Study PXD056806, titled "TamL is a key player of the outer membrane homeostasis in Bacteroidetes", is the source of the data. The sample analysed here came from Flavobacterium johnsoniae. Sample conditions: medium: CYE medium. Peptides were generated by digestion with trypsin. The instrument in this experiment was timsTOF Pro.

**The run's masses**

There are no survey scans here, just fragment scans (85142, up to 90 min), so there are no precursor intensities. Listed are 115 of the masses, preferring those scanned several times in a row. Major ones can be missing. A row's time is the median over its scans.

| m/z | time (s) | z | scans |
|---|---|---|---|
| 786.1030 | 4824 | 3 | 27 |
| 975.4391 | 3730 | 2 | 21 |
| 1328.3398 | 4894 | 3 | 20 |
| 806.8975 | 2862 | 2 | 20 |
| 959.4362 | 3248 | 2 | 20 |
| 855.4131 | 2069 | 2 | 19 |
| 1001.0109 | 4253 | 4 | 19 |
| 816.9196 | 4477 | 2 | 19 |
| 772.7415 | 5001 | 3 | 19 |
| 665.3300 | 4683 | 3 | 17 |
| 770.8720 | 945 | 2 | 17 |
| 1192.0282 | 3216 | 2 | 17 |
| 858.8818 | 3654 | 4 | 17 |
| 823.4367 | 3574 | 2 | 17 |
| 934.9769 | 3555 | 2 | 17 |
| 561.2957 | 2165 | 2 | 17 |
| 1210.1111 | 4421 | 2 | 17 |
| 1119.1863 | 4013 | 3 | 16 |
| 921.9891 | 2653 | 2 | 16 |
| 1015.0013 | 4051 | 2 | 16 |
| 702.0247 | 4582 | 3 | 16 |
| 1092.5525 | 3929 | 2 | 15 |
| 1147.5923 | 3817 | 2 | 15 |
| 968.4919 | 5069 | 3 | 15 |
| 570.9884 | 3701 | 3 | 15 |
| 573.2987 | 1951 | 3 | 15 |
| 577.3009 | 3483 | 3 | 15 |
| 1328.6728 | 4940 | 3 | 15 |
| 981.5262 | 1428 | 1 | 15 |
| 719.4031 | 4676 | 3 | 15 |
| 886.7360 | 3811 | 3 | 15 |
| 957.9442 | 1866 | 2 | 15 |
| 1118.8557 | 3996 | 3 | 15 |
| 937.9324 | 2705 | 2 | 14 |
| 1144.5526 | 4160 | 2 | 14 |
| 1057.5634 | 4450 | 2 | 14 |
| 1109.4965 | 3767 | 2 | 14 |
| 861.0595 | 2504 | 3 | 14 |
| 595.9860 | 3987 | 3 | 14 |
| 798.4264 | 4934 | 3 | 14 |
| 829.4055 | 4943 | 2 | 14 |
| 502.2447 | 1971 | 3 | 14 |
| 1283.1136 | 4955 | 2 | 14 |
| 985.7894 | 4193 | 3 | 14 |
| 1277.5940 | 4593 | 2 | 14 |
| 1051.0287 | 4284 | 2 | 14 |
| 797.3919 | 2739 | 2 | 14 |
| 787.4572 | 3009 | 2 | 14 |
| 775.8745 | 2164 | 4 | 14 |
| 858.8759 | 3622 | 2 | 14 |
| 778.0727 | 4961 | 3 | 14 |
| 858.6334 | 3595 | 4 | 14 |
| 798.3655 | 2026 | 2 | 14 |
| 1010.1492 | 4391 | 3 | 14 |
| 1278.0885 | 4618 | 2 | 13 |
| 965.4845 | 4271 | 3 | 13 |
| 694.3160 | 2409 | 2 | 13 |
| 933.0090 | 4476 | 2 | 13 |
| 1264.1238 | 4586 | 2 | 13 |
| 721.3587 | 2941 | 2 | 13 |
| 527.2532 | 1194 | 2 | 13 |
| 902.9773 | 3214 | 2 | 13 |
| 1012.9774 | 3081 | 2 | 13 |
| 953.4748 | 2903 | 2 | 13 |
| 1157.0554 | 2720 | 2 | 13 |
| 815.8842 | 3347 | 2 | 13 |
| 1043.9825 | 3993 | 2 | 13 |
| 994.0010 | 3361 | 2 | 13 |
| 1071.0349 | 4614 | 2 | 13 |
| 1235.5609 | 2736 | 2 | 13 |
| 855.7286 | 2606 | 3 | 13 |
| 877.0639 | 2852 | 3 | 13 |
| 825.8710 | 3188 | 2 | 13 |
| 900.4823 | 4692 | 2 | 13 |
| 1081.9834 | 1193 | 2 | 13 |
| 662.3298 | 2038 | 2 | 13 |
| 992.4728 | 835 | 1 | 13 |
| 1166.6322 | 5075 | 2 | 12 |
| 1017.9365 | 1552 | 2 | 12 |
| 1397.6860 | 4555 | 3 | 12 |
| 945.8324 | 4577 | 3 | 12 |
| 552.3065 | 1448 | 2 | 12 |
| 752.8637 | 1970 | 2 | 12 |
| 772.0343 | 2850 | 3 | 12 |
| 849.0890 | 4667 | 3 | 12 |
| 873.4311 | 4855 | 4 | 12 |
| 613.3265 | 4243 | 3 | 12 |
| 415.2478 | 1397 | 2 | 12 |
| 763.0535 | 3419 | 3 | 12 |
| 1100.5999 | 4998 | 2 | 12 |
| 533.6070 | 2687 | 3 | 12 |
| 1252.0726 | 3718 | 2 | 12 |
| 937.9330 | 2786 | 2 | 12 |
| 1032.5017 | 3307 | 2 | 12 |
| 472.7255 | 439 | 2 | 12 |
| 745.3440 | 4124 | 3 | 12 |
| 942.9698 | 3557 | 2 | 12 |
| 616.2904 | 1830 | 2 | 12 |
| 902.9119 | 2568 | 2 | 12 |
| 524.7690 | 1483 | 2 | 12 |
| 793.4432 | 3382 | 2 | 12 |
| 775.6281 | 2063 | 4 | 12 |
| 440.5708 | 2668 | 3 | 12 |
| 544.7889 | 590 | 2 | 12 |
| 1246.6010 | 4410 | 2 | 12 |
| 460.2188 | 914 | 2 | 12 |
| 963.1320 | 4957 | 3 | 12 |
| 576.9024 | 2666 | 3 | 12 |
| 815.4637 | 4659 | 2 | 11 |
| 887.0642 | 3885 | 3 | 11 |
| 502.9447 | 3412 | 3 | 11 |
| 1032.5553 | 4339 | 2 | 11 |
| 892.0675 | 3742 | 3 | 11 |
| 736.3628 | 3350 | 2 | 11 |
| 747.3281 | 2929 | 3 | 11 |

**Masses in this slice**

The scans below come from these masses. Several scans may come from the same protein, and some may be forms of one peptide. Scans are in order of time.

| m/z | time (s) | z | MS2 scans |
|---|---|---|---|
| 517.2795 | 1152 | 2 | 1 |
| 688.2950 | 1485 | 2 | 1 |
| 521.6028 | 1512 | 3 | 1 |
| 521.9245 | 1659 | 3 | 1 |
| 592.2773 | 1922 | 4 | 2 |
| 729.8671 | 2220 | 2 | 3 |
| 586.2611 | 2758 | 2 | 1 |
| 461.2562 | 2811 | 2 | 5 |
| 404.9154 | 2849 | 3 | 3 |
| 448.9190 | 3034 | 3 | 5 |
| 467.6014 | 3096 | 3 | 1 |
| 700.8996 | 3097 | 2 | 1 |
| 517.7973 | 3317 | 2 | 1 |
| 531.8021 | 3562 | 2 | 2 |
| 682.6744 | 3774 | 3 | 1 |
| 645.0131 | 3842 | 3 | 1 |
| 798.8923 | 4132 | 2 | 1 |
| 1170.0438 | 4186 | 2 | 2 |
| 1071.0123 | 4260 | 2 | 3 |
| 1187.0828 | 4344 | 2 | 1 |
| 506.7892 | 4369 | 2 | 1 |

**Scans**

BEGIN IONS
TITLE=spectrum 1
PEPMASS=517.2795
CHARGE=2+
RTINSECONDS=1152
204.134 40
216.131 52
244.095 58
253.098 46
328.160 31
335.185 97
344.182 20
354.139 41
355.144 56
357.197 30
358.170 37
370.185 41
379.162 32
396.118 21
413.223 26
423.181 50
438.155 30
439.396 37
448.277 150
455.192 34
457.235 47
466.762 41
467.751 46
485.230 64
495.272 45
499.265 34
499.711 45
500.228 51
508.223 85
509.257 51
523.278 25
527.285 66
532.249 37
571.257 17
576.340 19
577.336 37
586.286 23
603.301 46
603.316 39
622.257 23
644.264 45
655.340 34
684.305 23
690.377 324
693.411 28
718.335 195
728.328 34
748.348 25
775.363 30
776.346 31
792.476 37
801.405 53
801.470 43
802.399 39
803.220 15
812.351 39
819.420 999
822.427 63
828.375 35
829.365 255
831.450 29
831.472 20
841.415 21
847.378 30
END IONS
Fragment matches:
y2-H2O 216.131
int. EN 244.095
b3 344.182
y4 448.277
y8 2+ 466.762
y5 576.340
b5 586.286
y6 690.377
y7-H2O 801.405
y7-NH3 802.399
y7 819.420
Peptide: TLENQITSK (high)
Source protein: N-acetylmuramoyl-L-alanine amidase (SAMN05444388_102522, A0A1M5JGJ9)

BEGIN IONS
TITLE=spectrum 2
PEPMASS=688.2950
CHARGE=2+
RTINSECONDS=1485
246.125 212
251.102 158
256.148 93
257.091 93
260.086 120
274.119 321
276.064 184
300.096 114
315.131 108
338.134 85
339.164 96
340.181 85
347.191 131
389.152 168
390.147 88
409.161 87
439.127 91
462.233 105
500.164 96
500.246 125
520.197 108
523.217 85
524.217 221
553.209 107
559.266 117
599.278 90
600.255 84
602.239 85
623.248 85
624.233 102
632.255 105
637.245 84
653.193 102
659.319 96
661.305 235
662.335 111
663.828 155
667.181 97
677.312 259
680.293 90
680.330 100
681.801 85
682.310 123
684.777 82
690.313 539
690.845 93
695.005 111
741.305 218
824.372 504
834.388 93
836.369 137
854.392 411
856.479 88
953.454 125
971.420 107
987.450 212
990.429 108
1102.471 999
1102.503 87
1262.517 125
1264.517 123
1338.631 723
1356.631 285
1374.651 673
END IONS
Fragment matches:
a2 246.125
b2 274.119
int. AEN 315.131
y3 347.191
b3 389.152
int. C[Carbamidomethyl]DY 439.127
y10-NH3 2+ 623.248
y6 661.305
y7 824.372
y8 987.450
y9 1102.471
y10 1262.517
Peptide: LC[Carbamidomethyl]DYYAENAEK (high)
Source protein: Aldehyde dehydrogenase (Fjoh_4244, A5FC19)

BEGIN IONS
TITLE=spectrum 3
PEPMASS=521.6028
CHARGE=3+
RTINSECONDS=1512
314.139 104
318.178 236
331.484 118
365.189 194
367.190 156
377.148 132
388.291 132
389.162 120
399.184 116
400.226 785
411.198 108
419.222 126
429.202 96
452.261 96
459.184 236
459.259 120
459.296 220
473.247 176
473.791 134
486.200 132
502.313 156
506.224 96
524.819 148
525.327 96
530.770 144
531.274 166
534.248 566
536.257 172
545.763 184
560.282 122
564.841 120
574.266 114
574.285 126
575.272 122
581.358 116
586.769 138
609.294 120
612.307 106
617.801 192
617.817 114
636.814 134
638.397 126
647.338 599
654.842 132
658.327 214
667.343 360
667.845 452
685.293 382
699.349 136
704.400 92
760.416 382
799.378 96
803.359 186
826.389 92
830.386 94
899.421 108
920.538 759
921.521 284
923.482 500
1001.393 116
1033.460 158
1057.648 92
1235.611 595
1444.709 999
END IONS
Fragment matches:
y3 318.178
b4-NH3 399.184
int. VSSH 411.198
y4-H2O 429.202
y9 2+ 530.770
y9 2+ 13C 531.274
y5 534.248
y10 2+ 574.285
y11-NH3 2+ 609.294
y11 2+ 617.801
y6 647.338
y12-H2O 2+ 658.327
y12 2+ 667.343
y12 2+ 13C 667.845
y7 760.416
b7 803.359
b8-NH3 899.421
y8 923.482
y13-NH3 1444.709
Peptide: TQVSSHYIISENGK (fairly high)
Source protein: N-acetylmuramoyl-L-alanine amidase (SAMN05444388_102522, A0A1M5JGJ9)

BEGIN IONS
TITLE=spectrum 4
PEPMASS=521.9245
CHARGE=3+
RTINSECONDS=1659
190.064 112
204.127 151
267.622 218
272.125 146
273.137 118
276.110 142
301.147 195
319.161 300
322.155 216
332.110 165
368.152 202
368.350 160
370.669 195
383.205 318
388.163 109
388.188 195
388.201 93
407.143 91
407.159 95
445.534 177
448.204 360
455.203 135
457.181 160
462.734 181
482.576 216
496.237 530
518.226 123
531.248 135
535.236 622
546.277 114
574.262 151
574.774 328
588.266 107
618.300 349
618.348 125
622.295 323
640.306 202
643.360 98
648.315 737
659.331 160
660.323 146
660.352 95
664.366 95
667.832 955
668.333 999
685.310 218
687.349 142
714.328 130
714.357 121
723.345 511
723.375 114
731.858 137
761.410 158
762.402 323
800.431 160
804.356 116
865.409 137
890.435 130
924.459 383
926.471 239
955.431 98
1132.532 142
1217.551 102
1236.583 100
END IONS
Against scan 3, the neutral mass is about 0.97 Da heavier. Moved by the same mass, divided by the ion's charge: scan 3's y6 to 648.315, y8 to 924.459, y10 2+ to 574.774, y12 2+ to 667.832.
Fragment matches:
y3 319.161
int. SEN[Deamidated] 332.110
int. SHY 388.163
y4 448.204
y8 2+ 462.734
y5 535.236
y10 2+ 574.774
y11 2+ 618.300
b6-H2O 622.295
b6 640.306
y6 648.315
y12-NH3 2+ 659.331
y12 2+ 667.832
y12 2+ 13C 668.333
y13-NH3 2+ 723.345
y13 2+ 731.858
y7 761.410
y8 924.459
Peptide: TQVSSHYIISEN[Deamidated]GK (fairly high)
Source protein: N-acetylmuramoyl-L-alanine amidase (SAMN05444388_102522, A0A1M5JGJ9)

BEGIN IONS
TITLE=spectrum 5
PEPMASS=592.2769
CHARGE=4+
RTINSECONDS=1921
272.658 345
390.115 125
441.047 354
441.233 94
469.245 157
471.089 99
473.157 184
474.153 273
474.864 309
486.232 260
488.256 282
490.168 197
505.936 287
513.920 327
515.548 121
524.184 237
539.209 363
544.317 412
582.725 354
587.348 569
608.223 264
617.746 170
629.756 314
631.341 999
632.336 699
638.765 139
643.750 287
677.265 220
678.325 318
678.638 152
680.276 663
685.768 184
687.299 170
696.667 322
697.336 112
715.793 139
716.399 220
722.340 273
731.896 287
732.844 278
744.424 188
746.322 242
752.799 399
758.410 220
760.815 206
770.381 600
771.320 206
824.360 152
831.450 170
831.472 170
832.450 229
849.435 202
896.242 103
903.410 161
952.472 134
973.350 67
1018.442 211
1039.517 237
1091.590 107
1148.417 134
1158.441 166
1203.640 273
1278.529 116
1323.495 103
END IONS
Fragment matches:
y5 2+ 272.658
y14 3+ 488.256
b4 490.168
b8-NH3 2+ 524.184
y5 544.317
b10-H2O 2+ 629.756
y6 631.341
b10 2+ 638.765
b11-H2O 2+ 680.276
y14 2+ 731.896
y7 744.424
y8 831.450
y12 1203.640
Peptide: TC[Carbamidomethyl]NNYNHC[Carbamidomethyl]VLTSASISPDGKK (fairly high)
Source protein: Hypothetical lipoprotein (Fjoh_4930, A5FA36)

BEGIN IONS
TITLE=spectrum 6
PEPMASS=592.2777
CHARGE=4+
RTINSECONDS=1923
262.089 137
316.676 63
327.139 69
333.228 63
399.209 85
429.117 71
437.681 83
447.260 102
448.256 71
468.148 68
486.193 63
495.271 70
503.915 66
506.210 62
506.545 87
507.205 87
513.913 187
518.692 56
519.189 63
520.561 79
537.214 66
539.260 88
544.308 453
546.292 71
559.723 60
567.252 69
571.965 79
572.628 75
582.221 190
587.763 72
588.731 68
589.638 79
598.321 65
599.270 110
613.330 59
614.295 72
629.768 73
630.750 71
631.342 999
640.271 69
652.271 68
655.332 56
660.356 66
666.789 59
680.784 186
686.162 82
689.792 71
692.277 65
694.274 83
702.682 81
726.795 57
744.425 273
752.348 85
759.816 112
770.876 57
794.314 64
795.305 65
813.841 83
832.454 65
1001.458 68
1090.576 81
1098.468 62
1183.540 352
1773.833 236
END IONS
The same precursor as scan 5 and at about the same time. Shared peaks include that scan's y5, y6 and y7.
Fragment matches:
b2 262.089
y4 447.260
y10 2+ 495.271
y5 544.308
y16 3+ 571.965
b9 2+ 582.221
y6-H2O 613.330
b10-H2O 2+ 629.768
y6 631.342
b11-NH3 2+ 680.784
y7 744.425
b13-NH3 2+ 759.816
y11 1090.576
Peptide: TC[Carbamidomethyl]NNYNHC[Carbamidomethyl]VLTSASISPDGKK (fairly high)
Source protein: Hypothetical lipoprotein (Fjoh_4930, A5FA36)

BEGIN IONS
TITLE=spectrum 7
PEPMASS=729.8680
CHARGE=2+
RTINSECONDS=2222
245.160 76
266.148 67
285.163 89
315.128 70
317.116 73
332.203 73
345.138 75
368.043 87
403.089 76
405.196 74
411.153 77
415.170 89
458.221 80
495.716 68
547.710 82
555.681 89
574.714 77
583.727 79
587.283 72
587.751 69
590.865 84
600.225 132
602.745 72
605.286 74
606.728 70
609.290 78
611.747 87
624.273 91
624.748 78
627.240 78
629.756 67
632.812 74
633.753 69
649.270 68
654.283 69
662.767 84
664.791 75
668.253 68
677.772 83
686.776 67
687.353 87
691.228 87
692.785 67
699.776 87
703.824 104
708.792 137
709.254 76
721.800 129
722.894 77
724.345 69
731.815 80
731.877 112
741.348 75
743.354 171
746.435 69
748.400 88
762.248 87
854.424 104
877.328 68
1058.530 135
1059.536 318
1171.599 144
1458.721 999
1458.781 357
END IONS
Fragment matches:
b5 458.221
b6-H2O 587.283
b6 605.286
y7 741.348
y8 854.424
y10 1058.530
y11 1171.599
Peptide: ASEIGFISGEHPSK (fairly high)
Source protein: Hydrogenase expression/formation protein HypE (Fjoh_3902, A5FD00)

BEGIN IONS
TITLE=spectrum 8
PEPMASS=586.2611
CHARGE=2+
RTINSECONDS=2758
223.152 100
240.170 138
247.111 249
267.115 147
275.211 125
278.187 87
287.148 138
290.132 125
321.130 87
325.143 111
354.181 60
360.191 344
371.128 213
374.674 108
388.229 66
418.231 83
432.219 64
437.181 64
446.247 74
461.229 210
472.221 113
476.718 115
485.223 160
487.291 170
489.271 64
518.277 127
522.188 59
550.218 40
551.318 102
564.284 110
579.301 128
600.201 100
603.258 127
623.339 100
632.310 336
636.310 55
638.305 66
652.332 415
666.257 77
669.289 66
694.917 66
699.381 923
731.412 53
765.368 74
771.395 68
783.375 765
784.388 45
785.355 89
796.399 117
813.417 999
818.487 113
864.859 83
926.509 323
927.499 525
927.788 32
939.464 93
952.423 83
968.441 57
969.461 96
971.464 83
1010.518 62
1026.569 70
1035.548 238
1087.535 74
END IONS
Fragment matches:
y4 418.231
y8-NH3 2+ 476.718
y8 2+ 485.223
y5 489.271
y6 652.332
y7-H2O 765.368
y7 783.375
y8-NH3 952.423
y8 969.461
Peptide: DSWMYAAAEK (high)
Source protein: Homospermidine synthase (Spermidine-specific) (SAMN05444388_11543, A0A1M5UYE9)

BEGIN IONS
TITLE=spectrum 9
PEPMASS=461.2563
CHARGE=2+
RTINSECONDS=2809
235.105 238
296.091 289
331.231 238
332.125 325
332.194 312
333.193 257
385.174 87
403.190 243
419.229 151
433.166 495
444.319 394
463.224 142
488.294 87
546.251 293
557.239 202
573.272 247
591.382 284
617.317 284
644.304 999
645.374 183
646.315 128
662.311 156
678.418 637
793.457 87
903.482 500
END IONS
Fragment matches:
int. SF 235.105
y3 331.231
int. FIA 332.194
int. SFIA 419.229
y4 444.319
b5-H2O 573.272
y5 591.382
b6-H2O 644.304
b6 662.311
y6 678.418
y7 793.457
Peptide: QDSFIAIK (high)
Source protein: Uncharacterized protein (Fjoh_0411, A5FMX9)

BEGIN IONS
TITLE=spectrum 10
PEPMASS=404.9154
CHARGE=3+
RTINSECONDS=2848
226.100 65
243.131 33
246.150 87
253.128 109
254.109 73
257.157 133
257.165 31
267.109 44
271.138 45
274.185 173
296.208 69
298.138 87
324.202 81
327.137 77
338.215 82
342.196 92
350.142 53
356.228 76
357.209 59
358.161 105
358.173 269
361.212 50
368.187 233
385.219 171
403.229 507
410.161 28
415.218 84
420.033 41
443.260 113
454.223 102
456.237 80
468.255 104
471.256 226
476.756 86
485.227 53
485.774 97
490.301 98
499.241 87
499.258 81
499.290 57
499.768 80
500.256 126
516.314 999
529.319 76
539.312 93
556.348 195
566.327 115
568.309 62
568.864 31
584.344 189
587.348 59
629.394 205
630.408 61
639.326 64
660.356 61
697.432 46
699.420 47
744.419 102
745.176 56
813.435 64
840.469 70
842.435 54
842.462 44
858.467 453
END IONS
Fragment matches:
int. LE 243.131
y2-NH3 257.157
y2 274.185
int. LKN 356.228
int. KND 358.173
y3-H2O 385.219
y3 403.229
int. LKND 471.256
y4-NH3 499.290
y4 516.314
a5 556.348
b5-H2O 566.327
b5 584.344
y5 629.394
b6 697.432
y6 744.419
y7-H2O 840.469
y7 858.467
Peptide: ILKNDILEVR (high)
Source protein: Hydrogenase expression/formation protein HypE (Fjoh_3902, A5FD00)

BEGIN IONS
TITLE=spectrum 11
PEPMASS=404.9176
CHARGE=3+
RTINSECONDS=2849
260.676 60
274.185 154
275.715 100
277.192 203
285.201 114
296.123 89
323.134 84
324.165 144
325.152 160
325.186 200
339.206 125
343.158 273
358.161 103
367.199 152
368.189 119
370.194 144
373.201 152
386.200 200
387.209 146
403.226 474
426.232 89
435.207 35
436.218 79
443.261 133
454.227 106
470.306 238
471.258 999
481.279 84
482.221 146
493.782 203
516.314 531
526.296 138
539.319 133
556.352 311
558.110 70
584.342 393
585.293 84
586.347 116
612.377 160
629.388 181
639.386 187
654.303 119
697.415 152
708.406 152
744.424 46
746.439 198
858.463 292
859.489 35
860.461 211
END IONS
The same precursor as scan 10 and at about the same time. The peaks in common include that scan's b5, b6, y2, y3, y4, y5, y6 and y7.
Fragment matches:
y2 274.185
int. NDI 343.158
y3-NH3 386.200
y3 403.226
y8 2+ 493.782
y4 516.314
b5 584.342
y5-NH3 612.377
y5 629.388
b6 697.415
y6 744.424
y7 858.463
Peptide: ILKNDILEVR (high)
Source protein: Hydrogenase expression/formation protein HypE (Fjoh_3902, A5FD00)

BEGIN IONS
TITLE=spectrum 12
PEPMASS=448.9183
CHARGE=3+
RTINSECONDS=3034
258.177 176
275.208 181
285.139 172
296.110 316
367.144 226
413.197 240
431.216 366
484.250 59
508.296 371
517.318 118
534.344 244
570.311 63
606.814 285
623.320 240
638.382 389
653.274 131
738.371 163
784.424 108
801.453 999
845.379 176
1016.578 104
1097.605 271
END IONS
Fragment matches:
y2 275.208
b4 431.216
y8 2+ 508.296
y6-NH3 784.424
y6 801.453
Peptide: TIDTIYSIYKK (high)
Source protein: N-acetylmuramoyl-L-alanine amidase (SAMN05444388_102522, A0A1M5JGJ9)

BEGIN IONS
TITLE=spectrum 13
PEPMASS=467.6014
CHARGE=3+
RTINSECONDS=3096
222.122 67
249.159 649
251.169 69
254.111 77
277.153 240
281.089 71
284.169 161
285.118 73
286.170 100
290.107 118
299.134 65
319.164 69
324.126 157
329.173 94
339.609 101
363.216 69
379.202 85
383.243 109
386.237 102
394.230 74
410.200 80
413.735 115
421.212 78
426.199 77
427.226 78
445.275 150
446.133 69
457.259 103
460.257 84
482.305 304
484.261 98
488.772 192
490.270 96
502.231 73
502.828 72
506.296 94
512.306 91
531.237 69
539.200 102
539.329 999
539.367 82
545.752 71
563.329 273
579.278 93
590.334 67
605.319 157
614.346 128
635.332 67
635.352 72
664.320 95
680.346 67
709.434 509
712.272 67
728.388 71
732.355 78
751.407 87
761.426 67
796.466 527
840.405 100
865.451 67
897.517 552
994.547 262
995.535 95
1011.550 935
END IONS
Fragment matches:
a2 249.159
b2 277.153
y2 284.169
y3 383.243
y4 482.305
y5 539.329
b5 605.319
y12-H2O 2+ 635.352
y7 709.434
b7-NH3 732.355
y8 796.466
y9 897.517
y10-NH3 994.547
y10 1011.550
Peptide: IYINTSGIGVVHK (high)
Source protein: Hydrogenase expression/formation protein HypE (Fjoh_3902, A5FD00)

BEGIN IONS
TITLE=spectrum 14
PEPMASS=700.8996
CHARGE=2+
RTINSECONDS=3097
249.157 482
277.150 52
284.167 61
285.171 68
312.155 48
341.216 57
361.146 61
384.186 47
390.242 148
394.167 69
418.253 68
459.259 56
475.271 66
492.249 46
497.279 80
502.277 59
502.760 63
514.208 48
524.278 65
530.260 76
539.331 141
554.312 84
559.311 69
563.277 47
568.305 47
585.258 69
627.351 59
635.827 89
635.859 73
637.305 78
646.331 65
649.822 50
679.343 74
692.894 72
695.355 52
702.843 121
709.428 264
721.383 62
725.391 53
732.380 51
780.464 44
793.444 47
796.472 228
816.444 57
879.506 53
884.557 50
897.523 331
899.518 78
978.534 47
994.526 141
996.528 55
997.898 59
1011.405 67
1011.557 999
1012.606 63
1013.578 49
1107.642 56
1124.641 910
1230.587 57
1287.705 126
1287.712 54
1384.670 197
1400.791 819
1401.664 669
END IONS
Same neutral mass as scan 13, at another charge and at about the same time. Shared peaks include scan 13's b2, y2, y5, y7, y8, y9 and y10.
Fragment matches:
a2 249.157
b2 277.150
y2 284.167
b3 390.242
y10-H2O 2+ 497.279
y5 539.331
y11-NH3 2+ 554.312
y7 709.428
y8 796.472
y9-H2O 879.506
y9 897.523
y10-NH3 994.526
y10 1011.557
y11 1124.641
y12 1287.705
prec 1400.791
Peptide: IYINTSGIGVVHK (high)
Source protein: Hydrogenase expression/formation protein HypE (Fjoh_3902, A5FD00)

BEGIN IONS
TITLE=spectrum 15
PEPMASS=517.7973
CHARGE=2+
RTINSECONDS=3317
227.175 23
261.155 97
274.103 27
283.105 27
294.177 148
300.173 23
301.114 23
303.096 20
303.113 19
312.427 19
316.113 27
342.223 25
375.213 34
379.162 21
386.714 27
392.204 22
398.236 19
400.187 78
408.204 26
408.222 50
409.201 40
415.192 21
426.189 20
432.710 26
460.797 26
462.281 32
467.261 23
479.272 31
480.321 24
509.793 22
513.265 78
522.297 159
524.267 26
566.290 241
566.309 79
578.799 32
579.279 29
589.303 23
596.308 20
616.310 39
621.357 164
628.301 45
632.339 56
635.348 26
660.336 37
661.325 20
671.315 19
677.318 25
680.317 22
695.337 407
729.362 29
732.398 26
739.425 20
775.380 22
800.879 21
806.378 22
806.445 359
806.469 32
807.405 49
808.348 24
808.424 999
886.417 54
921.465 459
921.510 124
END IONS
Fragment matches:
b2 227.175
y3 261.155
y4 408.222
y6 566.290
y7-H2O 677.318
y7 695.337
y8 808.424
y9 921.510
Peptide: IIIESAFGGK (high)
Source protein: Hydrogenase expression/formation protein HypE (Fjoh_3902, A5FD00)
Apparently also in the isolation window: LDGQVLDFK [z=2] - b5 513.265, y5 621.357, y7 806.445, y8 921.465

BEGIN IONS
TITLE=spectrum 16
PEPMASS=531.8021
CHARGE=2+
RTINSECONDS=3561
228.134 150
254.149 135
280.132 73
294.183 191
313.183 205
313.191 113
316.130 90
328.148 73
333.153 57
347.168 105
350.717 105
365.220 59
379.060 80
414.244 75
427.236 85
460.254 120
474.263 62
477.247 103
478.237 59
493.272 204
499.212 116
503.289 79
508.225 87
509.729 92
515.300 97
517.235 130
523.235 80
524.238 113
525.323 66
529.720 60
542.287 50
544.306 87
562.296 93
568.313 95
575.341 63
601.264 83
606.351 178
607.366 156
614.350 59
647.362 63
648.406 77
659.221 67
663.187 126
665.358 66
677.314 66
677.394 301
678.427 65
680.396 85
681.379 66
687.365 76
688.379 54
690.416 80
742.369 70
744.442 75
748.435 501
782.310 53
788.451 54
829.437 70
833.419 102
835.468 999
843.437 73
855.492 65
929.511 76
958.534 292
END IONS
Fragment matches:
b2 228.134
y2 294.183
y3 365.220
int. IQAF 460.254
y4 493.272
y5 606.351
y6 677.394
y7 748.435
y8 835.468
Peptide: NLSAAIQAFK (high)
Source protein: N-acetylmuramoyl-L-alanine amidase (SAMN05444388_102522, A0A1M5JGJ9)

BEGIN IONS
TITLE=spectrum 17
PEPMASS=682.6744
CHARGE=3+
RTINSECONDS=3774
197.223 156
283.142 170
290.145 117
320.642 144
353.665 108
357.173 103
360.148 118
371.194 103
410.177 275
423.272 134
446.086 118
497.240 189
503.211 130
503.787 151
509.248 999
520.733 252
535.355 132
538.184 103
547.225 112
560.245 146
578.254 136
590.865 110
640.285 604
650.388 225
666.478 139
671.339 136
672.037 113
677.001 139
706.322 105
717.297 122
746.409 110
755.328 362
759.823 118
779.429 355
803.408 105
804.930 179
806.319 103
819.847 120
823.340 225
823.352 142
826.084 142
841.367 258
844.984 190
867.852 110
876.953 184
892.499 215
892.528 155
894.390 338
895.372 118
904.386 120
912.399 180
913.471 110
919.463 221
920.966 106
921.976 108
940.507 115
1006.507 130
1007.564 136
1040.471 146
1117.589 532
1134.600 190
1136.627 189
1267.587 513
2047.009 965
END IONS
Fragment matches:
b6 2+ 320.642
b4 410.177
y8 2+ 503.787
b5 509.248
b10 2+ 520.733
y4 535.355
b6 640.285
y5 650.388
prec-NH3 3+ 677.001
y6 779.429
b8-H2O 823.352
b8 841.367
y7 892.528
b9-H2O 894.390
b9-NH3 895.372
b9 912.399
y16 2+ 919.463
b10 1040.471
y9-NH3 1117.589
y9 1134.600
b12 1267.587
Peptide: HASNVMNSAQNIEDIFKK (high)
Source protein: Aldehyde dehydrogenase (Fjoh_4244, A5FC19)

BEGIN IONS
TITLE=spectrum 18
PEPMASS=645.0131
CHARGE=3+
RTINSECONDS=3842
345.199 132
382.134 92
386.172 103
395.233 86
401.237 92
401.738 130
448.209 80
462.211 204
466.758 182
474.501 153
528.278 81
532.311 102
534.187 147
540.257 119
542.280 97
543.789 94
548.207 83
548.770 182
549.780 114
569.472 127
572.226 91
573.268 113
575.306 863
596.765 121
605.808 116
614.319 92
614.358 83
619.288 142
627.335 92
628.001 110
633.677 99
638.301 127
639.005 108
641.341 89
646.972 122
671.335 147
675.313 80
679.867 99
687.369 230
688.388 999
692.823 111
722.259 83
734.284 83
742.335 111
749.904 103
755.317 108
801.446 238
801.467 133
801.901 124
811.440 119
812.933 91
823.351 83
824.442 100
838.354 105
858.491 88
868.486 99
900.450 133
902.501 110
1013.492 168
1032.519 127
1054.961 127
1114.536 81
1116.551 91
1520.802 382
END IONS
Fragment matches:
b4-H2O 395.233
y7 2+ 401.237
y4 462.211
y5 575.306
b11-H2O 2+ 614.319
prec-H2O 3+ 639.005
b12 2+ 679.867
y12 2+ 687.369
y6 688.388
y14-H2O 2+ 801.446
y7 801.467
b8-NH3 900.450
y16 2+ 902.501
b9-H2O 1013.492
b10-H2O 1114.536
y13 1520.802
Peptide: EAIVFKDNNTLLIADEK (fairly high)
Source protein: Hypothetical lipoprotein (Fjoh_4930, A5FA36)

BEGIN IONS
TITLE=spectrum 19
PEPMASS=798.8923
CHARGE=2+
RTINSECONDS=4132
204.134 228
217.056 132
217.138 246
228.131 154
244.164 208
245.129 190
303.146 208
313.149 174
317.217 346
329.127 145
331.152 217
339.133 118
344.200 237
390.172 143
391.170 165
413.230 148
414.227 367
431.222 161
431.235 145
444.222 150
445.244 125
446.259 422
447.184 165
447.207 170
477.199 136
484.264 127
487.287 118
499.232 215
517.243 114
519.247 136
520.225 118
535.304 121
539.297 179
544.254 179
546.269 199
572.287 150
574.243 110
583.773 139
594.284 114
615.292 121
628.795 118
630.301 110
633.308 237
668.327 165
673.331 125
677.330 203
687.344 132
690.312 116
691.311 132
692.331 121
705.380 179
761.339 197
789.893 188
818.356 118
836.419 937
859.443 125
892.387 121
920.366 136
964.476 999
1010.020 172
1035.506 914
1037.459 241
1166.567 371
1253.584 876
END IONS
Fragment matches:
y2 204.134
a2 217.138
b2 245.129
y3 317.217
b3 344.200
b4-H2O 413.230
b4 431.235
y4 446.259
b5-H2O 544.254
y12 2+ 583.773
b6-H2O 615.292
b6 633.308
y14-NH3 2+ 668.327
y7 705.380
prec-H2O 2+ 789.893
y8 836.419
y10 964.476
y11 1035.506
y12 1166.567
y13 1253.584
Peptide: MLVSMAGAMSTAEIGK (high)
Source protein: Homospermidine synthase (Spermidine-specific) (SAMN05444388_11543, A0A1M5UYE9)

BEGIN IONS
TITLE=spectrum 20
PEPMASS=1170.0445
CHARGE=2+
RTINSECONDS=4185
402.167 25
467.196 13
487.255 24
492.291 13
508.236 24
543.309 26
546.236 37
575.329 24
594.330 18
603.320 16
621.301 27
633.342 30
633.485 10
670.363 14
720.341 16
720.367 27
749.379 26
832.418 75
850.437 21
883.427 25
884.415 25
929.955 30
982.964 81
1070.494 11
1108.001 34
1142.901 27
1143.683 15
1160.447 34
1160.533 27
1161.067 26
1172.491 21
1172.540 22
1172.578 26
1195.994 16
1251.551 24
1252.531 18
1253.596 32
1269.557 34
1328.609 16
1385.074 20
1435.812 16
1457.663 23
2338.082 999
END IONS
Fragment matches:
b5 508.236
b6-H2O 603.320
y6 633.342
y7 720.367
b8-H2O 832.418
b8 850.437
y8 883.427
b10 1070.494
y12-H2O 1251.551
y12-NH3 1252.531
y12 1269.557
Peptide: YSISGLTQGYEAGEYSPNAFGK (fairly high)
Source protein: CarboxypepD_reg-like domain-containing protein (SAMN05444388_105148, A0A1M5NWE5)

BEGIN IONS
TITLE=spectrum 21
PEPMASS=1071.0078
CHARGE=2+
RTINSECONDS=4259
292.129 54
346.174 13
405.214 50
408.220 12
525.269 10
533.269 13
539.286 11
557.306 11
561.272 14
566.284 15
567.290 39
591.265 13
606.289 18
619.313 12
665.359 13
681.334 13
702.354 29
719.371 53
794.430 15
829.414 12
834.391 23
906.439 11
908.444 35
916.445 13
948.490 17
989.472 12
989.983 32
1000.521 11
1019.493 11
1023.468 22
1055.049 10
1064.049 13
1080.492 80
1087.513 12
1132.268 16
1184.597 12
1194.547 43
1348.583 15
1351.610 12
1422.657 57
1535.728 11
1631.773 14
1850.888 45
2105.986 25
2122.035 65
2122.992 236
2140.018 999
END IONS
Fragment matches:
b2 292.129
b3 405.214
y4 566.284
b5 606.289
y5 665.359
b6-NH3 702.354
b6 719.371
b7 834.391
y7 908.444
y16-H2O 2+ 916.445
y17 2+ 989.472
y8 1023.468
y9 1080.492
y10 1194.547
b12 1348.583
y12 1422.657
y13 1535.728
y14-H2O 1631.773
Peptide: YQISNLDLNGDDQVDYLR (high)
Source protein: DUF3300 domain-containing protein (SAMN05444388_102334, A0A1M5J0N9)

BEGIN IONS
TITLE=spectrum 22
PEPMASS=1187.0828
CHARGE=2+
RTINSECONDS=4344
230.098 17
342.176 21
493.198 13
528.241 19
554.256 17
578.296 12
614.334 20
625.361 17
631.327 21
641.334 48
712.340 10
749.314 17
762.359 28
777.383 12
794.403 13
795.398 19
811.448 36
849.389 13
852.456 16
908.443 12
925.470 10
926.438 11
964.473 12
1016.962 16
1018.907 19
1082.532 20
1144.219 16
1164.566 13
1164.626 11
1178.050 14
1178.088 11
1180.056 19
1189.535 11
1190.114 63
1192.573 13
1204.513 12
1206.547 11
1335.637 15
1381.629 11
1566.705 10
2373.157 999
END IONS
Fragment matches:
b4 342.176
b6 528.241
y6 631.327
b7 641.334
y7 762.359
b9-NH3 794.403
y8 849.389
b10-NH3 908.443
b10 925.470
b11-H2O 964.473
prec-H2O 2+ 1178.088
prec 2373.157
Peptide: GGNIGELAVNGTVNDLSMC[Carbamidomethyl]GAVPK (fairly high)
Source protein: Hydrogenase expression/formation protein HypE (Fjoh_3902, A5FD00)

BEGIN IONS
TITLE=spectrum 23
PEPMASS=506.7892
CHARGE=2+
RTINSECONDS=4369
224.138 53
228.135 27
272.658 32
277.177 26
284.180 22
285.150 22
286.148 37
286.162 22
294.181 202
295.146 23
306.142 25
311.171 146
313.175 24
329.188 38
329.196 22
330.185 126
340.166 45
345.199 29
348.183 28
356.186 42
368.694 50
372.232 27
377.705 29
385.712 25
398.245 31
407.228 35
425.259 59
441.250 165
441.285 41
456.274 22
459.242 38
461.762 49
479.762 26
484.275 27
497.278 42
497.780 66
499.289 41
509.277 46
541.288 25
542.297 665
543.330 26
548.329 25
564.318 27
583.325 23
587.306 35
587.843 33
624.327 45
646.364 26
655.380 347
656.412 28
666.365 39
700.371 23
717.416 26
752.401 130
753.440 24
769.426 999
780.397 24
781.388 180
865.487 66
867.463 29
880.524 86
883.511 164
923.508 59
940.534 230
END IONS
Fragment matches: none made
Peptide: no reliable match

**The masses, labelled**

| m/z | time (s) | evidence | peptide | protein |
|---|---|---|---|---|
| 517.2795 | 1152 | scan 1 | TLENQITSK | N-acetylmuramoyl-L-alanine amidase (A0A1M5JGJ9) |
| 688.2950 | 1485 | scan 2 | LC[Carbamidomethyl]DYYAENAEK | Aldehyde dehydrogenase (A5FC19) |
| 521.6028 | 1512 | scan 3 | TQVSSHYIISENGK | N-acetylmuramoyl-L-alanine amidase (A0A1M5JGJ9) |
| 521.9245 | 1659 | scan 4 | TQVSSHYIISEN[Deamidated]GK | N-acetylmuramoyl-L-alanine amidase (A0A1M5JGJ9) |
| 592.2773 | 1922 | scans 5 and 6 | TC[Carbamidomethyl]NNYNHC[Carbamidomethyl]VLTSASISPDGKK | Hypothetical lipoprotein (A5FA36) |
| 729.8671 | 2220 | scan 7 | ASEIGFISGEHPSK | Hydrogenase expression/formation protein HypE (A5FD00) |
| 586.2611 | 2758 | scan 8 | DSWMYAAAEK | Homospermidine synthase (Spermidine-specific) (A0A1M5UYE9) |
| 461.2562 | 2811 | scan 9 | QDSFIAIK | Uncharacterized protein (A5FMX9) |
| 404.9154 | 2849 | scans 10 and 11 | ILKNDILEVR | Hydrogenase expression/formation protein HypE (A5FD00) |
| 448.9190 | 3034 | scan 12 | TIDTIYSIYKK | N-acetylmuramoyl-L-alanine amidase (A0A1M5JGJ9) |
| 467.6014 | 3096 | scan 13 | IYINTSGIGVVHK | Hydrogenase expression/formation protein HypE (A5FD00) |
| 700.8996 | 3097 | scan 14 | IYINTSGIGVVHK | Hydrogenase expression/formation protein HypE (A5FD00) |
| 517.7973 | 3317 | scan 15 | IIIESAFGGK | Hydrogenase expression/formation protein HypE (A5FD00) |
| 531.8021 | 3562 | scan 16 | NLSAAIQAFK | N-acetylmuramoyl-L-alanine amidase (A0A1M5JGJ9) |
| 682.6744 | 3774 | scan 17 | HASNVMNSAQNIEDIFKK | Aldehyde dehydrogenase (A5FC19) |
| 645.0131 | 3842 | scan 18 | EAIVFKDNNTLLIADEK | Hypothetical lipoprotein (A5FA36) |
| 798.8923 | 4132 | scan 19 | MLVSMAGAMSTAEIGK | Homospermidine synthase (Spermidine-specific) (A0A1M5UYE9) |
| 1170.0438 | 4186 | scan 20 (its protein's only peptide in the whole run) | YSISGLTQGYEAGEYSPNAFGK | CarboxypepD_reg-like domain-containing protein (A0A1M5NWE5) (rests on one peptide) |
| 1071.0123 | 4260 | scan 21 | YQISNLDLNGDDQVDYLR | DUF3300 domain-containing protein (A0A1M5J0N9) |
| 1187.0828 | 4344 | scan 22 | GGNIGELAVNGTVNDLSMC[Carbamidomethyl]GAVPK | Hydrogenase expression/formation protein HypE (A5FD00) |
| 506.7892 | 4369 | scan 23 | unknown | - |

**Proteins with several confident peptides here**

- Scans 1, 3, 4, 12 and 16: 4 peptides of N-acetylmuramoyl-L-alanine amidase (SAMN05444388_102522, A0A1M5JGJ9). These scans cover residues 36-44, 124-137, 263-272 and 288-298 of its 301 residues.
- Scans 2 and 17: 2 peptides of Aldehyde dehydrogenase (Fjoh_4244, A5FC19). These scans cover residues 89-99 and 154-171 of its 452 residues.
- Scans 5, 6 and 18: 2 peptides of Hypothetical lipoprotein (Fjoh_4930, A5FA36). These scans cover residues 199-219 and 256-272 of its 286 residues.
- Scans 7, 10, 11, 13, 14, 15 and 22: 5 peptides of Hydrogenase expression/formation protein HypE (Fjoh_3902, A5FD00). These scans cover residues 30-39, 67-90, 141-153 and 298-321 of its 336 residues.
- Scans 8 and 19: 2 peptides of Homospermidine synthase (Spermidine-specific) (SAMN05444388_11543, A0A1M5UYE9). These scans cover residues 38-53 and 169-178 of its 322 residues.